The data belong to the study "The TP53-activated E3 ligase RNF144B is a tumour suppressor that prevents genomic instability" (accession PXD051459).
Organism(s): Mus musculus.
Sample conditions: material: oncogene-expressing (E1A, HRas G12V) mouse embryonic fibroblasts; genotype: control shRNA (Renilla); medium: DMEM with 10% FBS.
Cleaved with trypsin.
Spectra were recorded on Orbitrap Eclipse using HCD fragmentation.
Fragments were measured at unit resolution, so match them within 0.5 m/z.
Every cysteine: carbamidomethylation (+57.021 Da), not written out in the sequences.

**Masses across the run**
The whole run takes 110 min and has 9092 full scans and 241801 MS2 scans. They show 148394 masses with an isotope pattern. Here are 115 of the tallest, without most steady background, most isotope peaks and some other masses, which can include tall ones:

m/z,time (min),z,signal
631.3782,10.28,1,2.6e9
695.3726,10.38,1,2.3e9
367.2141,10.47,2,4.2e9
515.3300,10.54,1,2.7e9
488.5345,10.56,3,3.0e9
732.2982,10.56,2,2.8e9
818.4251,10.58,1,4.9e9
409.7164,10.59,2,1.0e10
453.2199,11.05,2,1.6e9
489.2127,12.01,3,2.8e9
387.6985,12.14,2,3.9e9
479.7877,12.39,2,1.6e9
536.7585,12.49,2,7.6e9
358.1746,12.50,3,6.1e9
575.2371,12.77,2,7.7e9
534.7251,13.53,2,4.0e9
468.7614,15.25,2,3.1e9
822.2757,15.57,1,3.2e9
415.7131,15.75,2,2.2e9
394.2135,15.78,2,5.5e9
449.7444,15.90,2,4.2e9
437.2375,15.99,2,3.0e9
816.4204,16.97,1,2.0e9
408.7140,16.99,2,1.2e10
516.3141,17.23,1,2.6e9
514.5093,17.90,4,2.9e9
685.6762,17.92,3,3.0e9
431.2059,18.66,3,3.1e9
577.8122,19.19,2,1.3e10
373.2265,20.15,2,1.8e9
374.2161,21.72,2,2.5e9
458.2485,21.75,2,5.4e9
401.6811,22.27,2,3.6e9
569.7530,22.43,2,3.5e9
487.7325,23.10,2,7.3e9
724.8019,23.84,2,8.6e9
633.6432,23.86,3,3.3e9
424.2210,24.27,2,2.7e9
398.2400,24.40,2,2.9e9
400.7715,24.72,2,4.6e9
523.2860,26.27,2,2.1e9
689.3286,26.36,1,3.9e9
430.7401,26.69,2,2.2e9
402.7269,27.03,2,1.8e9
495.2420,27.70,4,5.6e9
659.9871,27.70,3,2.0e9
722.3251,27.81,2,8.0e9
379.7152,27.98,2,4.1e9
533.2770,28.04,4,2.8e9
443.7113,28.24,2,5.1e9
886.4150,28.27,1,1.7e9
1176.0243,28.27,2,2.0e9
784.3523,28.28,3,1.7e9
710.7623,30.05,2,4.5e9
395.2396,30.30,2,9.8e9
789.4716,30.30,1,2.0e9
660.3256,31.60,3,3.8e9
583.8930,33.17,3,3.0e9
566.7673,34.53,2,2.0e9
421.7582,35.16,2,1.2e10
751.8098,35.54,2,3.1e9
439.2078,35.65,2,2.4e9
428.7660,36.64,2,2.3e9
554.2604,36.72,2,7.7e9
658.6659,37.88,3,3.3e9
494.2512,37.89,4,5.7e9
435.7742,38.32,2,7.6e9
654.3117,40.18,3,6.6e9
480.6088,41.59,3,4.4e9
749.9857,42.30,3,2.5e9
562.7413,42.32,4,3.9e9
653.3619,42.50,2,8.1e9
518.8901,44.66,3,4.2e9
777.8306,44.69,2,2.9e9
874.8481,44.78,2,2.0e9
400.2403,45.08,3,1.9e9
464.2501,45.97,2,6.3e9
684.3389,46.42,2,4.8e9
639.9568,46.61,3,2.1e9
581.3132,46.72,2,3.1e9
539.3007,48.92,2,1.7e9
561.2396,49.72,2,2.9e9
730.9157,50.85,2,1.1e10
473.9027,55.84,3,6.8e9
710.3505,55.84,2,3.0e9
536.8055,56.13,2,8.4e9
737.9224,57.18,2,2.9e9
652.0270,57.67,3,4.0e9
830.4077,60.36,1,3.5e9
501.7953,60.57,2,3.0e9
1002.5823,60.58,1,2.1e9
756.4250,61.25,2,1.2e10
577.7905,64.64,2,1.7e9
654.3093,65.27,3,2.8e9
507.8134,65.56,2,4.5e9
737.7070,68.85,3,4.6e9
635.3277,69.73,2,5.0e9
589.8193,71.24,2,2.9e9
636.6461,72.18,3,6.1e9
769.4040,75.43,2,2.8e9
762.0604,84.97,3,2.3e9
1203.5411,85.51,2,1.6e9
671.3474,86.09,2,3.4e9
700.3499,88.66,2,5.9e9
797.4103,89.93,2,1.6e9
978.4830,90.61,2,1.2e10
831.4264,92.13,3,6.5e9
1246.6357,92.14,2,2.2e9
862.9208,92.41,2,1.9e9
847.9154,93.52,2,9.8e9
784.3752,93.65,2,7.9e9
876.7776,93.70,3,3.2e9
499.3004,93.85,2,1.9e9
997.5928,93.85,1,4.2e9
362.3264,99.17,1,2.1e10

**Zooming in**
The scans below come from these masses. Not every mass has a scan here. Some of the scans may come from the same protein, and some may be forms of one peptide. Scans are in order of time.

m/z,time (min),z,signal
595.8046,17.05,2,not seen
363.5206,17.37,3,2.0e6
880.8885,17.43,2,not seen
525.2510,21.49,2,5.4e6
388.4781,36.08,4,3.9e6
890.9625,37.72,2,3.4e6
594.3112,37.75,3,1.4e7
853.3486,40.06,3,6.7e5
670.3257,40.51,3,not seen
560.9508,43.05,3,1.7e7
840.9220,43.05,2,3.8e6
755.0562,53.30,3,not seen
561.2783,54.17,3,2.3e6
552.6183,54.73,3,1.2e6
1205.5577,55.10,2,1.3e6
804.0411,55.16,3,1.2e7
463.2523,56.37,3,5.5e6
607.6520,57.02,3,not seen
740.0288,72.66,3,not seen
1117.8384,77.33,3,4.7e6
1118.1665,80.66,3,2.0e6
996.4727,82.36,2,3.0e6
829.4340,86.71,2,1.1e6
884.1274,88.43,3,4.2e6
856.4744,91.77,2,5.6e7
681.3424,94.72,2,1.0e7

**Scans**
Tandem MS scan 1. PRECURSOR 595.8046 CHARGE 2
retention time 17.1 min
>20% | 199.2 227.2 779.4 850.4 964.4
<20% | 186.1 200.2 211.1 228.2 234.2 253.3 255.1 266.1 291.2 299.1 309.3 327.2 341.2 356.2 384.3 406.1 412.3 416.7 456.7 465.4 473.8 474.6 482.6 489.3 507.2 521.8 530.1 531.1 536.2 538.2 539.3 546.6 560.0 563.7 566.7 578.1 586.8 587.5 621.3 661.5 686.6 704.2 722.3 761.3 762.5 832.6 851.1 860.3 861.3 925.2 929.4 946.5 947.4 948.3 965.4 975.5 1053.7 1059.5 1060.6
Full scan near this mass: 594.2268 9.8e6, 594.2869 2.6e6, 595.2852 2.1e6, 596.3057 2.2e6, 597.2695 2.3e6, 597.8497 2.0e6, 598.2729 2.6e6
Sequence: ILNAGTNTDGSK
Estimated confidence: secure, 99%
From: Fatty acid synthase (Fasn, P19096)
Matched peaks:
199.2  a2
227.2  b2
291.2  y3
341.2  b3
384.3  a4
406.1  y4
412.3  b4
507.2  y5
586.8  precursor-18^2+
621.3  y6
722.3  y7
761.3  y8-18
779.4  y8
850.4  y9
946.5  y10-18
947.4  y10-17
948.3  y10-17 isotope
964.4  y10
965.4  y10 isotope
1060.6  y11-17

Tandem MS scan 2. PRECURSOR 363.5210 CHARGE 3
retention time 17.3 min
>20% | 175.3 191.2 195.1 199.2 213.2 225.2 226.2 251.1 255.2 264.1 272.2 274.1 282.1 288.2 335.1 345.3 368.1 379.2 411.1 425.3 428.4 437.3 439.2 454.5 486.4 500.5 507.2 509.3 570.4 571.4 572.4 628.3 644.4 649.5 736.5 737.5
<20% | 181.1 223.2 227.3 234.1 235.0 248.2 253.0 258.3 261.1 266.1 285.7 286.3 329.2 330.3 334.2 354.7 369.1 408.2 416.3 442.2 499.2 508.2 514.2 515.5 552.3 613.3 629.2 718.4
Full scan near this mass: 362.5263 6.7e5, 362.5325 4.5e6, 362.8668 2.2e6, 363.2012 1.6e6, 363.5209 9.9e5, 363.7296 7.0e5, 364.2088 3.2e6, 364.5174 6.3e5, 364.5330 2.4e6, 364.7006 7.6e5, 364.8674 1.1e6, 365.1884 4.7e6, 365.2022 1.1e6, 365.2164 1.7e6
Sequence: ASGHSYTLPR
Estimated confidence: secure, 99%
From: UPF3 regulator of nonsense transcripts homolog B (yeast) (Upf3b, Q3ULL6)
Matched peaks:
175.3  y1
272.2  y2
437.3  y7^2+
486.4  y4
509.3  y9^2+
649.5  y5
736.5  y6
737.5  y6 isotope

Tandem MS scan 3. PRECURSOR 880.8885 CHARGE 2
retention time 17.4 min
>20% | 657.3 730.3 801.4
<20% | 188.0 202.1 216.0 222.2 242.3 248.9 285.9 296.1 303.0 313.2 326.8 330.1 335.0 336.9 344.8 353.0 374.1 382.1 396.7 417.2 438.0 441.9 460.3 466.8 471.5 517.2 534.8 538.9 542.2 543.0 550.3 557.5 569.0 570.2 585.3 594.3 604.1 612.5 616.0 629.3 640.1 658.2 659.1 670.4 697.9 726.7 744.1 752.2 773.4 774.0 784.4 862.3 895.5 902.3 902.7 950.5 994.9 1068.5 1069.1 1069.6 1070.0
Sequence: NTEN(+0.98)GSAPSTAPTDQNR
Estimated confidence: secure, 98%
From: E3 ubiquitin-protein ligase RNF126 (Rnf126, Q91YL2)
Matched peaks:
188.0  a2
216.0  b2
417.2  y3
517.2  b5
657.3  b7-18
730.3  y6
773.4  y15^2+
784.4  y7-17
801.4  y7
902.3  y8
1068.5  y10-18

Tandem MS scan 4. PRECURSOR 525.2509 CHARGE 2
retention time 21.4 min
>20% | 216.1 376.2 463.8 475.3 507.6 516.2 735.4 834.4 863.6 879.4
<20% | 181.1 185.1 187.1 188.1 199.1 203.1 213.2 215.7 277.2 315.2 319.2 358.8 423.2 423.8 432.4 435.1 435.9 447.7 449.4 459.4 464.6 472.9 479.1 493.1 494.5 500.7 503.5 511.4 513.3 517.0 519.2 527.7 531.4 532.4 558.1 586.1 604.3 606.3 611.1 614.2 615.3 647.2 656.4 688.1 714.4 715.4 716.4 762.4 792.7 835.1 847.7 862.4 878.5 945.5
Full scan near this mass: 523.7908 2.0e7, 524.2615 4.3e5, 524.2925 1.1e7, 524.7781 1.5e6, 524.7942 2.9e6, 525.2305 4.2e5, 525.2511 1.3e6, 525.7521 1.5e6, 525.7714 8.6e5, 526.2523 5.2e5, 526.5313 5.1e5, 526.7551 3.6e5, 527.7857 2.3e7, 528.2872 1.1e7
Sequence: SQVMEVGGDK
Estimated confidence: secure, 99%
From: MKI67 FHA domain-interacting nucleolar phosphoprotein (Nifk, Q91VE6)
Matched peaks:
199.1  b2-17
216.1  b2
315.2  b3
319.2  y3
376.2  y4
475.3  y5
516.2  precursor-18^2+
604.3  y6
656.4  b6-18
714.4  b7-17
715.4  b7-17 isotope
735.4  y7
834.4  y8

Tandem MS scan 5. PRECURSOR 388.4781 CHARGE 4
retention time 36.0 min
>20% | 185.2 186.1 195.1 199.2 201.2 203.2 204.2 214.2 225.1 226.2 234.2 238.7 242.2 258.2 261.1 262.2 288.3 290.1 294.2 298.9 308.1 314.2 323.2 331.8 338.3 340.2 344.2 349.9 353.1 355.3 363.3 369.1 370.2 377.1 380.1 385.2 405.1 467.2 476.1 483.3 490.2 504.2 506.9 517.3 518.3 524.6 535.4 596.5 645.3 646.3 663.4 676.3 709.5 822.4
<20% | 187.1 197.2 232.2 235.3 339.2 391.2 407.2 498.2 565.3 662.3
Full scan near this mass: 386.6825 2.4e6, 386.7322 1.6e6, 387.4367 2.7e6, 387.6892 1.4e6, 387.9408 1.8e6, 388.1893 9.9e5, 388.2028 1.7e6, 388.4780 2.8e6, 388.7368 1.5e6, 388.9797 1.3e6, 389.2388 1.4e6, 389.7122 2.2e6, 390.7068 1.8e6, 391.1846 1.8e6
Sequence: IGHPVPQIILNHGR
Estimated confidence: secure, 99%
From: Glomulin (Glmn, Q8BZM1)
Matched peaks:
203.2  b4^2+
214.2  y2-18
232.2  y2
290.1  b3-18
308.1  b3
369.1  y3
405.1  b4
476.1  y8^2+
483.3  y4
504.2  b5
524.6  y9^2+
596.5  y5
709.5  y6
822.4  y7

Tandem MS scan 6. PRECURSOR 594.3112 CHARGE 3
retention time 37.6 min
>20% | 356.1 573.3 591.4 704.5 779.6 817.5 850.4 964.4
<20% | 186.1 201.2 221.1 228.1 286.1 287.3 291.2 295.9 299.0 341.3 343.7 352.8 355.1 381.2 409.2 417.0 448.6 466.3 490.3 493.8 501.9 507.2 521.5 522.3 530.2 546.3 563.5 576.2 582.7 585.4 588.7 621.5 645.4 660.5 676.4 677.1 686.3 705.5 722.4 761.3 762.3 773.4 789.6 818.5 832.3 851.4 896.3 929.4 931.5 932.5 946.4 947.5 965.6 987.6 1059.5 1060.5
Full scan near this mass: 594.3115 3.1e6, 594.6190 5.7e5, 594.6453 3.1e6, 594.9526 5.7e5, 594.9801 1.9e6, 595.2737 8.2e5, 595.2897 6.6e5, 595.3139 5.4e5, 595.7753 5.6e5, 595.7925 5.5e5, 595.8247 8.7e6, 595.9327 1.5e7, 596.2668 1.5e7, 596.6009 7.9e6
Against scan 1, the neutral mass is about 590.32 Da heavier. The peaks in common include scan 1's y3, y5, y6, y7, y8, y9 and y10. Shifted by that mass: that scan's b2 to 817.5 (b7 here), b3 to 931.5 (b8 here).
Sequence: RVYATILNAGTNTDGSK
Estimated confidence: secure, 99%
From: Fatty acid synthase (Fasn, P19096)
Matched peaks:
228.1  a2
291.2  y3
466.3  b8^2+
490.3  b4
501.9  b9^2+
507.2  y5
573.3  b5-18
588.7  precursor-18^3+
591.4  b5
621.5  y6
704.5  b6
705.5  b6 isotope
722.4  y7
779.6  y8
817.5  b7
818.5  b7 isotope
850.4  y9
851.4  y9 isotope
931.5  b8
932.5  b8 isotope
947.5  y10-17
964.4  y10
1060.5  y11-17

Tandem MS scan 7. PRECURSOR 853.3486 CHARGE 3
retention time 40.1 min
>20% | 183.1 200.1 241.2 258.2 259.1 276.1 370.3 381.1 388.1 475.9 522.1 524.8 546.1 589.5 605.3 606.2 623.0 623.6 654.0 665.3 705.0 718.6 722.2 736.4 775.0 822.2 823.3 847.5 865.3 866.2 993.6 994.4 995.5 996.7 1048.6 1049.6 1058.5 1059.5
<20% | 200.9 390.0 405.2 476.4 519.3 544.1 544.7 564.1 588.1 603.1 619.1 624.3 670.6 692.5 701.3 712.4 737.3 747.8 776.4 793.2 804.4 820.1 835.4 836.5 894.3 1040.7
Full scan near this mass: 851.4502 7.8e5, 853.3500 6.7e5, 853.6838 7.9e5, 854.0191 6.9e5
Sequence: AQLENHEPEEEEEEEMEAEEK
Estimated confidence: secure, 99%
From: RNA polymerase II-associated factor 1 homolog (Paf1, Q8K2T8)
Matched peaks:
200.1  b2
276.1  y2
405.2  y3
524.8  b9^2+
589.5  b10^2+
605.3  y5
606.2  y5 isotope
654.0  b11^2+
718.6  b12^2+
736.4  y6
737.3  y6 isotope
804.4  b7-18
865.3  y7
866.2  y7 isotope
994.4  y8
995.5  y8 isotope
1048.6  b9
1049.6  b9 isotope

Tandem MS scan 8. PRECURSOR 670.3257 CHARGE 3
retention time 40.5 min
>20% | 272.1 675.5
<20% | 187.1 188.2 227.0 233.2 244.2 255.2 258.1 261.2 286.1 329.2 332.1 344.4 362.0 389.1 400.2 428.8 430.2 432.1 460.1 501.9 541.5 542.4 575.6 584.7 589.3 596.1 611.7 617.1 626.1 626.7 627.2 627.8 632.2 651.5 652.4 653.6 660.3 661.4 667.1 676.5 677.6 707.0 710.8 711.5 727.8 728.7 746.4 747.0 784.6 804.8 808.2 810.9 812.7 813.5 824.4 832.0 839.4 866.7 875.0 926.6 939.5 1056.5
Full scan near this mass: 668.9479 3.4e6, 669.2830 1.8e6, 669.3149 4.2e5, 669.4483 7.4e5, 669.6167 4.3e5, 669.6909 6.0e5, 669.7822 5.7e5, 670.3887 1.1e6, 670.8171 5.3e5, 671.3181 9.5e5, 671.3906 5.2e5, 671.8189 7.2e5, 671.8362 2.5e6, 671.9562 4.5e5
Sequence: MEAGEAAPPVGAGGRPGGGWGK
Estimated confidence: probable, 90%
From: Potassium channel tetramerisation domain containing 17 (Kctd17, E0CYQ0)
Matched peaks:
233.2  a2
261.2  b2
332.1  b3
389.1  b4
660.3  b7
675.5  y15^2+
710.8  y16^2+
746.4  y17^2+
839.4  y19^2+
875.0  y20^2+
939.5  y21^2+
1056.5  y12

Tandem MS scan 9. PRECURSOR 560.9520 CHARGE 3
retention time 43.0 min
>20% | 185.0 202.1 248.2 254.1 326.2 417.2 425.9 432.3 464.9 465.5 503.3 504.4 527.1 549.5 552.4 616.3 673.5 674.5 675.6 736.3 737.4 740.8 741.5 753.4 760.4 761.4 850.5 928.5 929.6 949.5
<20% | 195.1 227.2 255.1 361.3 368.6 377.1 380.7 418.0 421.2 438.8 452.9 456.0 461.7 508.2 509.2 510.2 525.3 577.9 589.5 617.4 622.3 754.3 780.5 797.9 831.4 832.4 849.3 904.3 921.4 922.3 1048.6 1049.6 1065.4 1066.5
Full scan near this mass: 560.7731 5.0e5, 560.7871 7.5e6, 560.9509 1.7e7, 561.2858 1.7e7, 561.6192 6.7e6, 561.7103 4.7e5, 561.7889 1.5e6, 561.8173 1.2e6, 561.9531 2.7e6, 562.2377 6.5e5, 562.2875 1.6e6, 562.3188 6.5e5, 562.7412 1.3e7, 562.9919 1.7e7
Sequence: SNMGHPEPASGLAALTK
Estimated confidence: secure, 99%
From: Fatty acid synthase (Fasn, P19096)
Matched peaks:
185.0  b2-17
202.1  b2
248.2  y2
361.3  y3
377.1  b7^2+
380.7  y8^2+
425.9  b8^2+
432.3  y4
456.0  y10-18^2+
464.9  y10^2+
503.3  y5
527.1  b5
577.9  y12^2+
616.3  y6
673.5  y7
736.3  b7-17
740.8  y15^2+
753.4  b7
754.3  b7 isotope
760.4  y8
797.9  y16^2+
831.4  y9
850.5  b8
921.4  b9
928.5  y10
1065.4  b11
1066.5  b11 isotope

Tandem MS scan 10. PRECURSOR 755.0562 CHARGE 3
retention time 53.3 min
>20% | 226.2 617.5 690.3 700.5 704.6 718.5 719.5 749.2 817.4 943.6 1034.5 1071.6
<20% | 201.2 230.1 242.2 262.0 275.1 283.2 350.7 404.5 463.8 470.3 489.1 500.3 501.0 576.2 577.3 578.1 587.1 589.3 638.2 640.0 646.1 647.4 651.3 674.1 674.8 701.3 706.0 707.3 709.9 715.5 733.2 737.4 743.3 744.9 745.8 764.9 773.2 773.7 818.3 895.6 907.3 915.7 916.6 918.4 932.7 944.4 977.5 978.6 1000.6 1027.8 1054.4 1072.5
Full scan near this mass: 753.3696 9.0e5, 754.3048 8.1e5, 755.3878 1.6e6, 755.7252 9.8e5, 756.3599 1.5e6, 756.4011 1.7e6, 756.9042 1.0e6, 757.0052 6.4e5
Sequence: RVTLFTPQGATGGCIGATAEGAK
Estimated confidence: secure, 99%
From: UPF3 regulator of nonsense transcripts homolog B (yeast) (Upf3b, Q3ULL6)
Matched peaks:
275.1  y3
470.3  b4
501.0  b9^2+
576.2  y6
587.1  b11^2+
589.3  a5
617.5  b5
647.4  y7
704.6  y8
718.5  b6
719.5  b6 isotope
749.2  precursor-18^3+
773.7  y17^2+
817.4  y9
818.3  y9 isotope
943.6  b8
944.4  b8 isotope
977.5  y10
978.6  y10 isotope
1000.6  b9
1034.5  y11
1071.6  b10
1072.5  b10 isotope

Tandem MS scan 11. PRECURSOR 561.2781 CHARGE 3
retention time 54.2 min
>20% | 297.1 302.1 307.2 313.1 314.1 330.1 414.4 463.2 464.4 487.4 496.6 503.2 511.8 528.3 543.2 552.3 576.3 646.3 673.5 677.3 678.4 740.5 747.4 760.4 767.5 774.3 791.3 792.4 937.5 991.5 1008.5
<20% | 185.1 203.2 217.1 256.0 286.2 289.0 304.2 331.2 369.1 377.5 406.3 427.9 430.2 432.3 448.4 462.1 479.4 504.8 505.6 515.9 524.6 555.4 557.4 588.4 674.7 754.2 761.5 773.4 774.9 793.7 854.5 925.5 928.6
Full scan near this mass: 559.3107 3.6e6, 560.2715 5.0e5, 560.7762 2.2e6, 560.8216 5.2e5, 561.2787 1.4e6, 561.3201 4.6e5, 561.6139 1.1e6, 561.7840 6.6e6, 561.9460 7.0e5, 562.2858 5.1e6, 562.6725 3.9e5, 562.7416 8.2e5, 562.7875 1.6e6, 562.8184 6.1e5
Relative to scan 9, this peptide measures about 0.98 Da heavier. Shared peaks include scan 9's y4, y5, y7, y8, y10 and y15^2+.
Sequence: SN(+0.98)MGHPEPASGLAALTK
Estimated confidence: probable, 95%
From: Fatty acid synthase (Fasn, P19096)
Matched peaks:
185.1  b2-18
203.2  b2
313.1  b6^2+
432.3  y4
462.1  b9^2+
503.2  y5
505.6  b10^2+
528.3  b5
555.4  precursor-18^3+
646.3  y13^2+
673.5  y7
740.5  y15^2+
754.2  b7
760.4  y8
761.5  y8 isotope
928.6  y10

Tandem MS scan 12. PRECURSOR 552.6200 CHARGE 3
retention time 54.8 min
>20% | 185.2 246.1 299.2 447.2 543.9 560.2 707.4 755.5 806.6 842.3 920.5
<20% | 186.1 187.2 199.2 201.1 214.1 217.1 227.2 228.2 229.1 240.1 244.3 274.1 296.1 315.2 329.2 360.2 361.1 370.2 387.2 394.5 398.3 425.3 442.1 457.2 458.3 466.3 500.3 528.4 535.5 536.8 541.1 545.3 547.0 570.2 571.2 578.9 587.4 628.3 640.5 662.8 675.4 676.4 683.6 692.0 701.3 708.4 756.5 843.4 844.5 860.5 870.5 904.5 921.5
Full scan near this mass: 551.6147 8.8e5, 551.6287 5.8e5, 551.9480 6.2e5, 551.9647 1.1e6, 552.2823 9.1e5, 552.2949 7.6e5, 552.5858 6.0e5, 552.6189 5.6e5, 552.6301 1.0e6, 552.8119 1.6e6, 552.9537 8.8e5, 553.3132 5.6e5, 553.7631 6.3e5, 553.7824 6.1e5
Sequence: CILLSNLSN(+0.98)TSHAPK
Estimated confidence: probable, 95%
From: Fatty acid synthase (Fasn, P19096)
Matched peaks:
244.3  y2
246.1  a2
274.1  b2
315.2  y3
387.2  b3
500.3  b4
535.5  y10^2+
547.0  precursor-18^3+
578.9  y11^2+
587.4  b5
640.5  y6
692.0  y13^2+
701.3  b6
755.5  b14^2+ or y7
842.3  y8
843.4  y8 isotope

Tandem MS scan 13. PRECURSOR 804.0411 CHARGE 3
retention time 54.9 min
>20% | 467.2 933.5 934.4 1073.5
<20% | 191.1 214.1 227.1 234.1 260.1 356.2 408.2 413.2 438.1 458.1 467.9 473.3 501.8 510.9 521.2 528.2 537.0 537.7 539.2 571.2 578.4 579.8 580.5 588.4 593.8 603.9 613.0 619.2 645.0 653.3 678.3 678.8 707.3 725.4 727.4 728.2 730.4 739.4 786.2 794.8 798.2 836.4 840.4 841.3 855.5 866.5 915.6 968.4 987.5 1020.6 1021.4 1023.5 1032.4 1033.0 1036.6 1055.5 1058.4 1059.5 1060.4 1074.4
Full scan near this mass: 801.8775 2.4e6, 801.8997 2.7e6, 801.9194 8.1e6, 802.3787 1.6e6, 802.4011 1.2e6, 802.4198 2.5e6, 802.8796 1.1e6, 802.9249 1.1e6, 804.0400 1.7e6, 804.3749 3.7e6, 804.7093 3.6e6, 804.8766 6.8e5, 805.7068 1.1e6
Sequence: SMKPPGGESSDLFGSPEEGISSSK
Estimated confidence: secure, 99%
From: Jupiter microtubule associated homolog 2 (Jpt2, Q6PGH2)
Matched peaks:
191.1  a2
234.1  y2
408.2  y4
467.2  y9^2+
510.9  y10^2+
537.7  b11^2+
578.4  y6
593.8  b12^2+
613.0  y12^2+
707.3  y7
730.4  b15-18^2+
739.4  b15^2+
836.4  y8
915.6  y9-18
933.5  y9
934.4  y9 isotope
1020.6  y10
1021.4  y10 isotope
1033.0  y21^2+
1055.5  b11-18
1059.5  y11-18
1060.4  y11-18 isotope
1073.5  b11
1074.4  b11 isotope

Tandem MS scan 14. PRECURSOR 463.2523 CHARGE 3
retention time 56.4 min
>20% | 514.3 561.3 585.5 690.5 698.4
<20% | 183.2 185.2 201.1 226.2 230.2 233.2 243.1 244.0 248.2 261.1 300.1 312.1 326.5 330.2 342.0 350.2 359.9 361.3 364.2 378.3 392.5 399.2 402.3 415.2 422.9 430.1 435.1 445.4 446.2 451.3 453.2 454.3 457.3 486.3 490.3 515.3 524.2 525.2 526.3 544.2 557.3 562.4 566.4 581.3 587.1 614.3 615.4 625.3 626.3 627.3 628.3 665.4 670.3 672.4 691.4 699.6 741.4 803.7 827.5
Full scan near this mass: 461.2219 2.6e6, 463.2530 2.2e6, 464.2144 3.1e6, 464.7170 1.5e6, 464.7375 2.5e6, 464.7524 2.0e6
Sequence: RELDAIEAELTK
Estimated confidence: secure, 99%
From: HAUS augmin-like complex subunit 1 (Haus1, Q8BHX1)
Matched peaks:
248.2  y2
361.3  y3
399.2  b3
402.3  y7^2+
490.3  y4
514.3  b4 or b9^2+
561.3  y5
562.4  y5 isotope
585.5  b5
672.4  y6-18
690.5  y6
691.4  y6 isotope
698.4  b6
699.6  b6 isotope
827.5  b7

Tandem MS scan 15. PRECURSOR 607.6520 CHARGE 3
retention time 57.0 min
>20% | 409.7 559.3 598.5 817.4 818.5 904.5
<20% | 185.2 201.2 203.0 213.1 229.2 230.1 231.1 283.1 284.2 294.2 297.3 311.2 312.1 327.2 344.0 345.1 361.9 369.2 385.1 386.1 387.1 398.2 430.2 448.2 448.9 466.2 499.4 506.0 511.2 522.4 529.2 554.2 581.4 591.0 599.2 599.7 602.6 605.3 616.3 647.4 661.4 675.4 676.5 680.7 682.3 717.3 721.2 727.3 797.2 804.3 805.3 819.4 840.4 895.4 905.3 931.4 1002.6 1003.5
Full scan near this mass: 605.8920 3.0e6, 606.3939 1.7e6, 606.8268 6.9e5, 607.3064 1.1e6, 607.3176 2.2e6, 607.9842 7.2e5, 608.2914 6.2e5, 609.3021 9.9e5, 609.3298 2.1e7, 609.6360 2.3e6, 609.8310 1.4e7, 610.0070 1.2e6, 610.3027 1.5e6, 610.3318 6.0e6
Sequence: AASDIAMTELPPTHPIR picked at isotope +1
Estimated confidence: probable, 90%
From: 14-3-3 protein epsilon (Ywhae, P62259)
Matched peaks:
327.2  b4-18
345.1  b4
385.1  y3
409.7  y7^2+
511.2  b6-18
522.4  y4
529.2  b6
599.2  b12^2+
605.3  y5-18
817.4  y7

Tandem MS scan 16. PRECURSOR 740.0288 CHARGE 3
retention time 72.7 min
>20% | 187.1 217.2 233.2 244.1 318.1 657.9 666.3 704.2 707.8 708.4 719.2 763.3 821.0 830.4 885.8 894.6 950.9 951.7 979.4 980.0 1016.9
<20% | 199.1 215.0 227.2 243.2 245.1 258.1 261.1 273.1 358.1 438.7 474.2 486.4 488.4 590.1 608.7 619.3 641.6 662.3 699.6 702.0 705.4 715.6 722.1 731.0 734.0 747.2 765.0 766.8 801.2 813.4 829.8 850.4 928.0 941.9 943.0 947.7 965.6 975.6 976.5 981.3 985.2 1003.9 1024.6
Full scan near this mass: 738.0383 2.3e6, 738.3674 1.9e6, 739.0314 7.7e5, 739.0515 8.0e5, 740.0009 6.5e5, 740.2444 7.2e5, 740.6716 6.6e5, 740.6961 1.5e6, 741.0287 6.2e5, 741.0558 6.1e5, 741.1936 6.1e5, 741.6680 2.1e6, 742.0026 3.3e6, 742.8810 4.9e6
Sequence: DAMLEN(+0.98)QTPELFQDVNKPK
Estimated confidence: probable, 85%
Also possible: DAMLENQ(+0.98)TPELFQDVNKPK [outside chance, 15%]
The peaks do not settle the modification site.
From: Fatty acid synthase (Fasn, P19096)
Matched peaks (first sequence):
187.1  b2
244.1  y2
318.1  b3
486.4  y4
488.4  y8^2+
657.9  y11^2+
708.4  y12^2+
894.6  y15^2+
950.9  y16^2+
975.6  y8

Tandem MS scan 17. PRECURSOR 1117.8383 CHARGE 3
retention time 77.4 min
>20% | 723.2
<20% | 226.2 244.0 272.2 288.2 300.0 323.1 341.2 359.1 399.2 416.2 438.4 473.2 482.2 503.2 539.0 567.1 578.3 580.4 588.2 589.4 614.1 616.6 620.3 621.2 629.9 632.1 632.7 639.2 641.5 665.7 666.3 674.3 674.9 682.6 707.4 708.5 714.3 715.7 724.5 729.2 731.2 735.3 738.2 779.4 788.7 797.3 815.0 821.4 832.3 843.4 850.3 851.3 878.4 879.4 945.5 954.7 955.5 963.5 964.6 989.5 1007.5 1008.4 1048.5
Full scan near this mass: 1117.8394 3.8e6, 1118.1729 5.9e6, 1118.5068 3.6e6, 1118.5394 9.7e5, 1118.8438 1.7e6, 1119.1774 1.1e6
Sequence: RDNSDFDLLTVSETANEPPQDEGNSFNSPR
Estimated confidence: secure, 99%
From: Eukaryotic translation initiation factor 3 subunit D (Eif3d, O70194)
Matched peaks:
341.2  y3-18
482.2  b8^2+
580.4  b10-18^2+
588.2  b5
589.4  b10^2+
620.3  y5
674.3  y12^2+
707.4  y6
723.2  y13^2+
735.3  b6
850.3  b7
851.3  b7 isotope
878.4  y8
879.4  y8 isotope
954.7  b17^2+
963.5  b8
964.6  b8 isotope
1007.5  y9
1008.4  y9 isotope
1048.5  a9

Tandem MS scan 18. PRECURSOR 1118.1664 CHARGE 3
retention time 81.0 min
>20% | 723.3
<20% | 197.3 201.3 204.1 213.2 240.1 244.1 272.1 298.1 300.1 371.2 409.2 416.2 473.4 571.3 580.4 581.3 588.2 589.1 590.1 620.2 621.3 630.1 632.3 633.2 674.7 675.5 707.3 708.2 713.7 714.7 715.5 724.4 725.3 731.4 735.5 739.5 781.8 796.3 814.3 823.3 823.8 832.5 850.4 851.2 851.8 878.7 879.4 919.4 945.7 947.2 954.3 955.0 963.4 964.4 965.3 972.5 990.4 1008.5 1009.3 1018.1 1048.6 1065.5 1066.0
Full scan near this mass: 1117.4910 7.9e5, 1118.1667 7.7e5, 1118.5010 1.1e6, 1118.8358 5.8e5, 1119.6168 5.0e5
Sequence: RDNSDFDLLTVSETANEPPQDEGN(+0.98)SFNSPR
Estimated confidence: outside chance, 35%
From: Eukaryotic translation initiation factor 3 subunit D (Eif3d, O70194), if the peptide is right
Matched peaks:
244.1  a2
588.2  b5
674.7  y12^2+
707.3  y6
708.2  y6 isotope
723.3  y13^2+
850.4  b7
879.4  y8
963.4  b8
964.4  b8 isotope
990.4  y9-18
1008.5  y9
1009.3  y9 isotope

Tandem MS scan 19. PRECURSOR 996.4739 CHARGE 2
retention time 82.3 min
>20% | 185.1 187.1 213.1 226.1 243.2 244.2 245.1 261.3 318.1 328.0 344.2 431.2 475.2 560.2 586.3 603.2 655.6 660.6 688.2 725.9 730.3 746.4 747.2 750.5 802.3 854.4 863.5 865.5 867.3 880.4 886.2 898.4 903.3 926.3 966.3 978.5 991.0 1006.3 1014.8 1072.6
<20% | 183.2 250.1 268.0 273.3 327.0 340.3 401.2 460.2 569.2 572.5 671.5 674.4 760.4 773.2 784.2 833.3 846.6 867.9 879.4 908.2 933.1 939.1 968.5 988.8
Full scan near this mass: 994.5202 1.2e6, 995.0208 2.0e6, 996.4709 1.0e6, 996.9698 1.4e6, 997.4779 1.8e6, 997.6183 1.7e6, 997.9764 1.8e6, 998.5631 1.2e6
Sequence: DAMLENQTPELFQDVNK
Estimated confidence: secure, 99%
From: Fatty acid synthase (Fasn, P19096)
Matched peaks:
187.1  b2
243.2  y2-18
261.3  y2
318.1  b3
431.2  b4
475.2  y4
560.2  b5
586.3  y5-17
603.2  y5
674.4  b6
750.5  y6
802.3  b7
863.5  y7
903.3  b8
939.1  y16^2+

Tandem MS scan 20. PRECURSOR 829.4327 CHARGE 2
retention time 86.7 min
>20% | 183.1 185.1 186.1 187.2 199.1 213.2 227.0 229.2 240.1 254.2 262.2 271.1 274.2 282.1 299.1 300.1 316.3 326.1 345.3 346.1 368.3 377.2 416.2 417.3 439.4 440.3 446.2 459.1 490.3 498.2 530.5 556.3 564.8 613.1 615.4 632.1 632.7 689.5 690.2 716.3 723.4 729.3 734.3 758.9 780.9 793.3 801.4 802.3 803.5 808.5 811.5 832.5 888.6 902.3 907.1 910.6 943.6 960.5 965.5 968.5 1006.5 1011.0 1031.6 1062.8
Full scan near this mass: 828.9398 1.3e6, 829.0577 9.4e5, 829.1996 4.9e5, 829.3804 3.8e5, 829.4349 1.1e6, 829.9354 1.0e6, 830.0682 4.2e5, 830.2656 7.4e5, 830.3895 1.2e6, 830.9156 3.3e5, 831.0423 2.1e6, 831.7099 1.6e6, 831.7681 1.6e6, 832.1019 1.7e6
Sequence: NALCAPEVISLIN(+0.98)SR
Estimated confidence: secure, 99%
From: FAS-associated factor 2 (Faf2, Q3TDN2)
Matched peaks:
186.1  b2
262.2  y2
271.1  a3
282.1  b3-17
299.1  b3
377.2  y3
459.1  b4
490.3  y4
530.5  b5
564.8  y10^2+
690.2  y6
803.5  y7
902.3  y8
968.5  b9
1031.6  y9

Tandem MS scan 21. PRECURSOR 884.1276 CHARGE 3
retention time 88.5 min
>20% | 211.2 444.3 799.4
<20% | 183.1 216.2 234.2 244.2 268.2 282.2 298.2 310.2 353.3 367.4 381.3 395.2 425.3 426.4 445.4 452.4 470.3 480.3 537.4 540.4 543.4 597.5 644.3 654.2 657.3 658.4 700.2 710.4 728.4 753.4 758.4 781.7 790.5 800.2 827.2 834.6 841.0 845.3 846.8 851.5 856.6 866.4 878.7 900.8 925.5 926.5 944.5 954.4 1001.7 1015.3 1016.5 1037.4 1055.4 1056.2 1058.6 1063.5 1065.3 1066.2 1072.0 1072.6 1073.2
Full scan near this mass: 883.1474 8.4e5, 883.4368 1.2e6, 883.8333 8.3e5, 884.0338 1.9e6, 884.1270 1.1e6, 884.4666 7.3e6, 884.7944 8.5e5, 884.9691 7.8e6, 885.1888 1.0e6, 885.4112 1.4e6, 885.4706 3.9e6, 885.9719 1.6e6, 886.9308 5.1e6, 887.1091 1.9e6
Sequence: IPALLNTQPMLQLEYTATDRHPQ
Estimated confidence: secure, 99%
From: Fatty acid synthase (Fasn, P19096)
Matched peaks:
183.1  a2
211.2  b2
244.2  y2
282.2  b3
381.3  y3
395.2  b4
444.3  y11^3+
480.3  a5
537.4  y4
540.4  b10^2+
753.4  y6
846.8  y22^3+
851.5  b8
900.8  y15^2+
925.5  y8
1072.0  y18^2+

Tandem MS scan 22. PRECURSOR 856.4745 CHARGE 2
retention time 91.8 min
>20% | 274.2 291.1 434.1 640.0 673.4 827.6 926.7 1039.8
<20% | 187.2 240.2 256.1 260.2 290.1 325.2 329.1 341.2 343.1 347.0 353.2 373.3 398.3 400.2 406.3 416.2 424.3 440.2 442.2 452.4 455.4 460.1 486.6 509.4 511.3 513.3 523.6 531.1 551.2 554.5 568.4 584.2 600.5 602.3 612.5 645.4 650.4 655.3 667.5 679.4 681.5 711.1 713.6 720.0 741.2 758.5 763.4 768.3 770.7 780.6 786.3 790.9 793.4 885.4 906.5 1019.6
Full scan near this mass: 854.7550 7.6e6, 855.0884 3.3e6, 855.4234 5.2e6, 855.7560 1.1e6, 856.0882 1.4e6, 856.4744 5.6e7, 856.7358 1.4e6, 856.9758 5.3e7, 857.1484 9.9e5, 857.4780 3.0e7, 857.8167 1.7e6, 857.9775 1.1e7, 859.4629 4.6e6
Sequence: SGECPAALVGGINLLLK
Estimated confidence: secure, 99%
From: Fatty acid synthase (Fasn, P19096)
Matched peaks:
256.1  b3-18
260.2  y2
274.2  b3
373.3  y3
406.3  a4
416.2  b4-18
434.1  b4
486.6  y4
513.3  b5-18
584.2  b6-18
600.5  y5
602.3  b6
640.0  y13^2+
645.4  a7
655.3  b7-18
673.4  b7
713.6  y6
720.0  y14^2+
758.5  a8
770.7  y7
786.3  b8
827.6  y8
885.4  b9
926.7  y9
1039.8  y10

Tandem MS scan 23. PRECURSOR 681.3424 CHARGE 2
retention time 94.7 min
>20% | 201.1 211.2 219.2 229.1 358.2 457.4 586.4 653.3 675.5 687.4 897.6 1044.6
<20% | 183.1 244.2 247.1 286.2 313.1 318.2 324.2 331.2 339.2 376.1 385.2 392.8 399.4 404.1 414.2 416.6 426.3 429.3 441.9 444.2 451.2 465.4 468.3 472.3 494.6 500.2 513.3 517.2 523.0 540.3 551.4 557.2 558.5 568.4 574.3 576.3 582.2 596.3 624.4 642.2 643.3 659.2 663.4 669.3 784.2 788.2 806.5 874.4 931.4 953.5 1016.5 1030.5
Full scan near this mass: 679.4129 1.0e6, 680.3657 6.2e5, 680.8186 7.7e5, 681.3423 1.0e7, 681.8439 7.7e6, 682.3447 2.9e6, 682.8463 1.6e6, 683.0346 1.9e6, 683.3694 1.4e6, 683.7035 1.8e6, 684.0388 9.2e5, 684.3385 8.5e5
Sequence: GIDQCIPLFVEA
Estimated confidence: secure, 99%
From: Importin-7 (Ipo7, Q9EPL8)
Matched peaks:
201.1  y2-18
219.2  y2
286.2  b3
318.2  y3
414.2  b4
465.4  y4
557.2  b5-17
574.3  b5
669.3  b6-18
675.5  y6
687.4  b6
897.6  b8
1016.5  a9
1044.6  b9

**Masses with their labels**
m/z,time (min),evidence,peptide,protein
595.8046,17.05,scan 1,ILNAGTNTDGSK,Fasn
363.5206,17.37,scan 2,ASGHSYTLPR,Upf3b
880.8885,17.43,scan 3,NTEN(+0.98)GSAPSTAPTDQNR,Rnf126
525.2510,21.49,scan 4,SQVMEVGGDK,Nifk
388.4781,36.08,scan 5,IGHPVPQIILNHGR,Glmn
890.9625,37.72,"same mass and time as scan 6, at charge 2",RVYATILNAGTNTDGSK,Fasn
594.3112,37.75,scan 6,RVYATILNAGTNTDGSK,Fasn
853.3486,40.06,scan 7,AQLENHEPEEEEEEEMEAEEK,Paf1
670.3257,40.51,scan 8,MEAGEAAPPVGAGGRPGGGWGK,Kctd17
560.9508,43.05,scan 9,SNMGHPEPASGLAALTK,Fasn
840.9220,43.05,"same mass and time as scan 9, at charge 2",SNMGHPEPASGLAALTK,Fasn
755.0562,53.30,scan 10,RVTLFTPQGATGGCIGATAEGAK,Upf3b
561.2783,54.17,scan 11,SN(+0.98)MGHPEPASGLAALTK,Fasn
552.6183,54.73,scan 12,CILLSNLSN(+0.98)TSHAPK,Fasn
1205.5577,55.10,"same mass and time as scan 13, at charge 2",SMKPPGGESSDLFGSPEEGISSSK,Jpt2
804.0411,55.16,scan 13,SMKPPGGESSDLFGSPEEGISSSK,Jpt2
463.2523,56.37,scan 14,RELDAIEAELTK,Haus1
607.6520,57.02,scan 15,AASDIAMTELPPTHPIR picked at isotope +1,Ywhae
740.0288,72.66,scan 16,DAMLEN(+0.98)QTPELFQDVNKPK (site uncertain),Fasn
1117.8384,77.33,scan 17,RDNSDFDLLTVSETANEPPQDEGNSFNSPR,Eif3d
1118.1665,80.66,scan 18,RDNSDFDLLTVSETANEPPQDEGN(+0.98)SFNSPR (only a guess),"Eif3d, if the peptide is right"
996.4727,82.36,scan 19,DAMLENQTPELFQDVNK,Fasn
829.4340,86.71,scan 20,NALCAPEVISLIN(+0.98)SR,Faf2
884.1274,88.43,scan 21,IPALLNTQPMLQLEYTATDRHPQ,Fasn
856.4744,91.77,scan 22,SGECPAALVGGINLLLK,Fasn
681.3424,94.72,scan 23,GIDQCIPLFVEA,Ipo7

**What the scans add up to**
- Scans 1, 6, 9, 11, 12, 16, 19, 21 and 22: 8 peptides of Fatty acid synthase (Fasn, P19096). These scans cover residues 177-193, 241-257, 327-343, 1251-1273, 1464-1478 and 1970-1988 of its 2504 residues.
- Scans 2 and 10: 2 peptides of UPF3 regulator of nonsense transcripts homolog B (yeast) (Upf3b, Q3ULL6). These scans cover residues 13-35 and 301-310 of its 472 residues.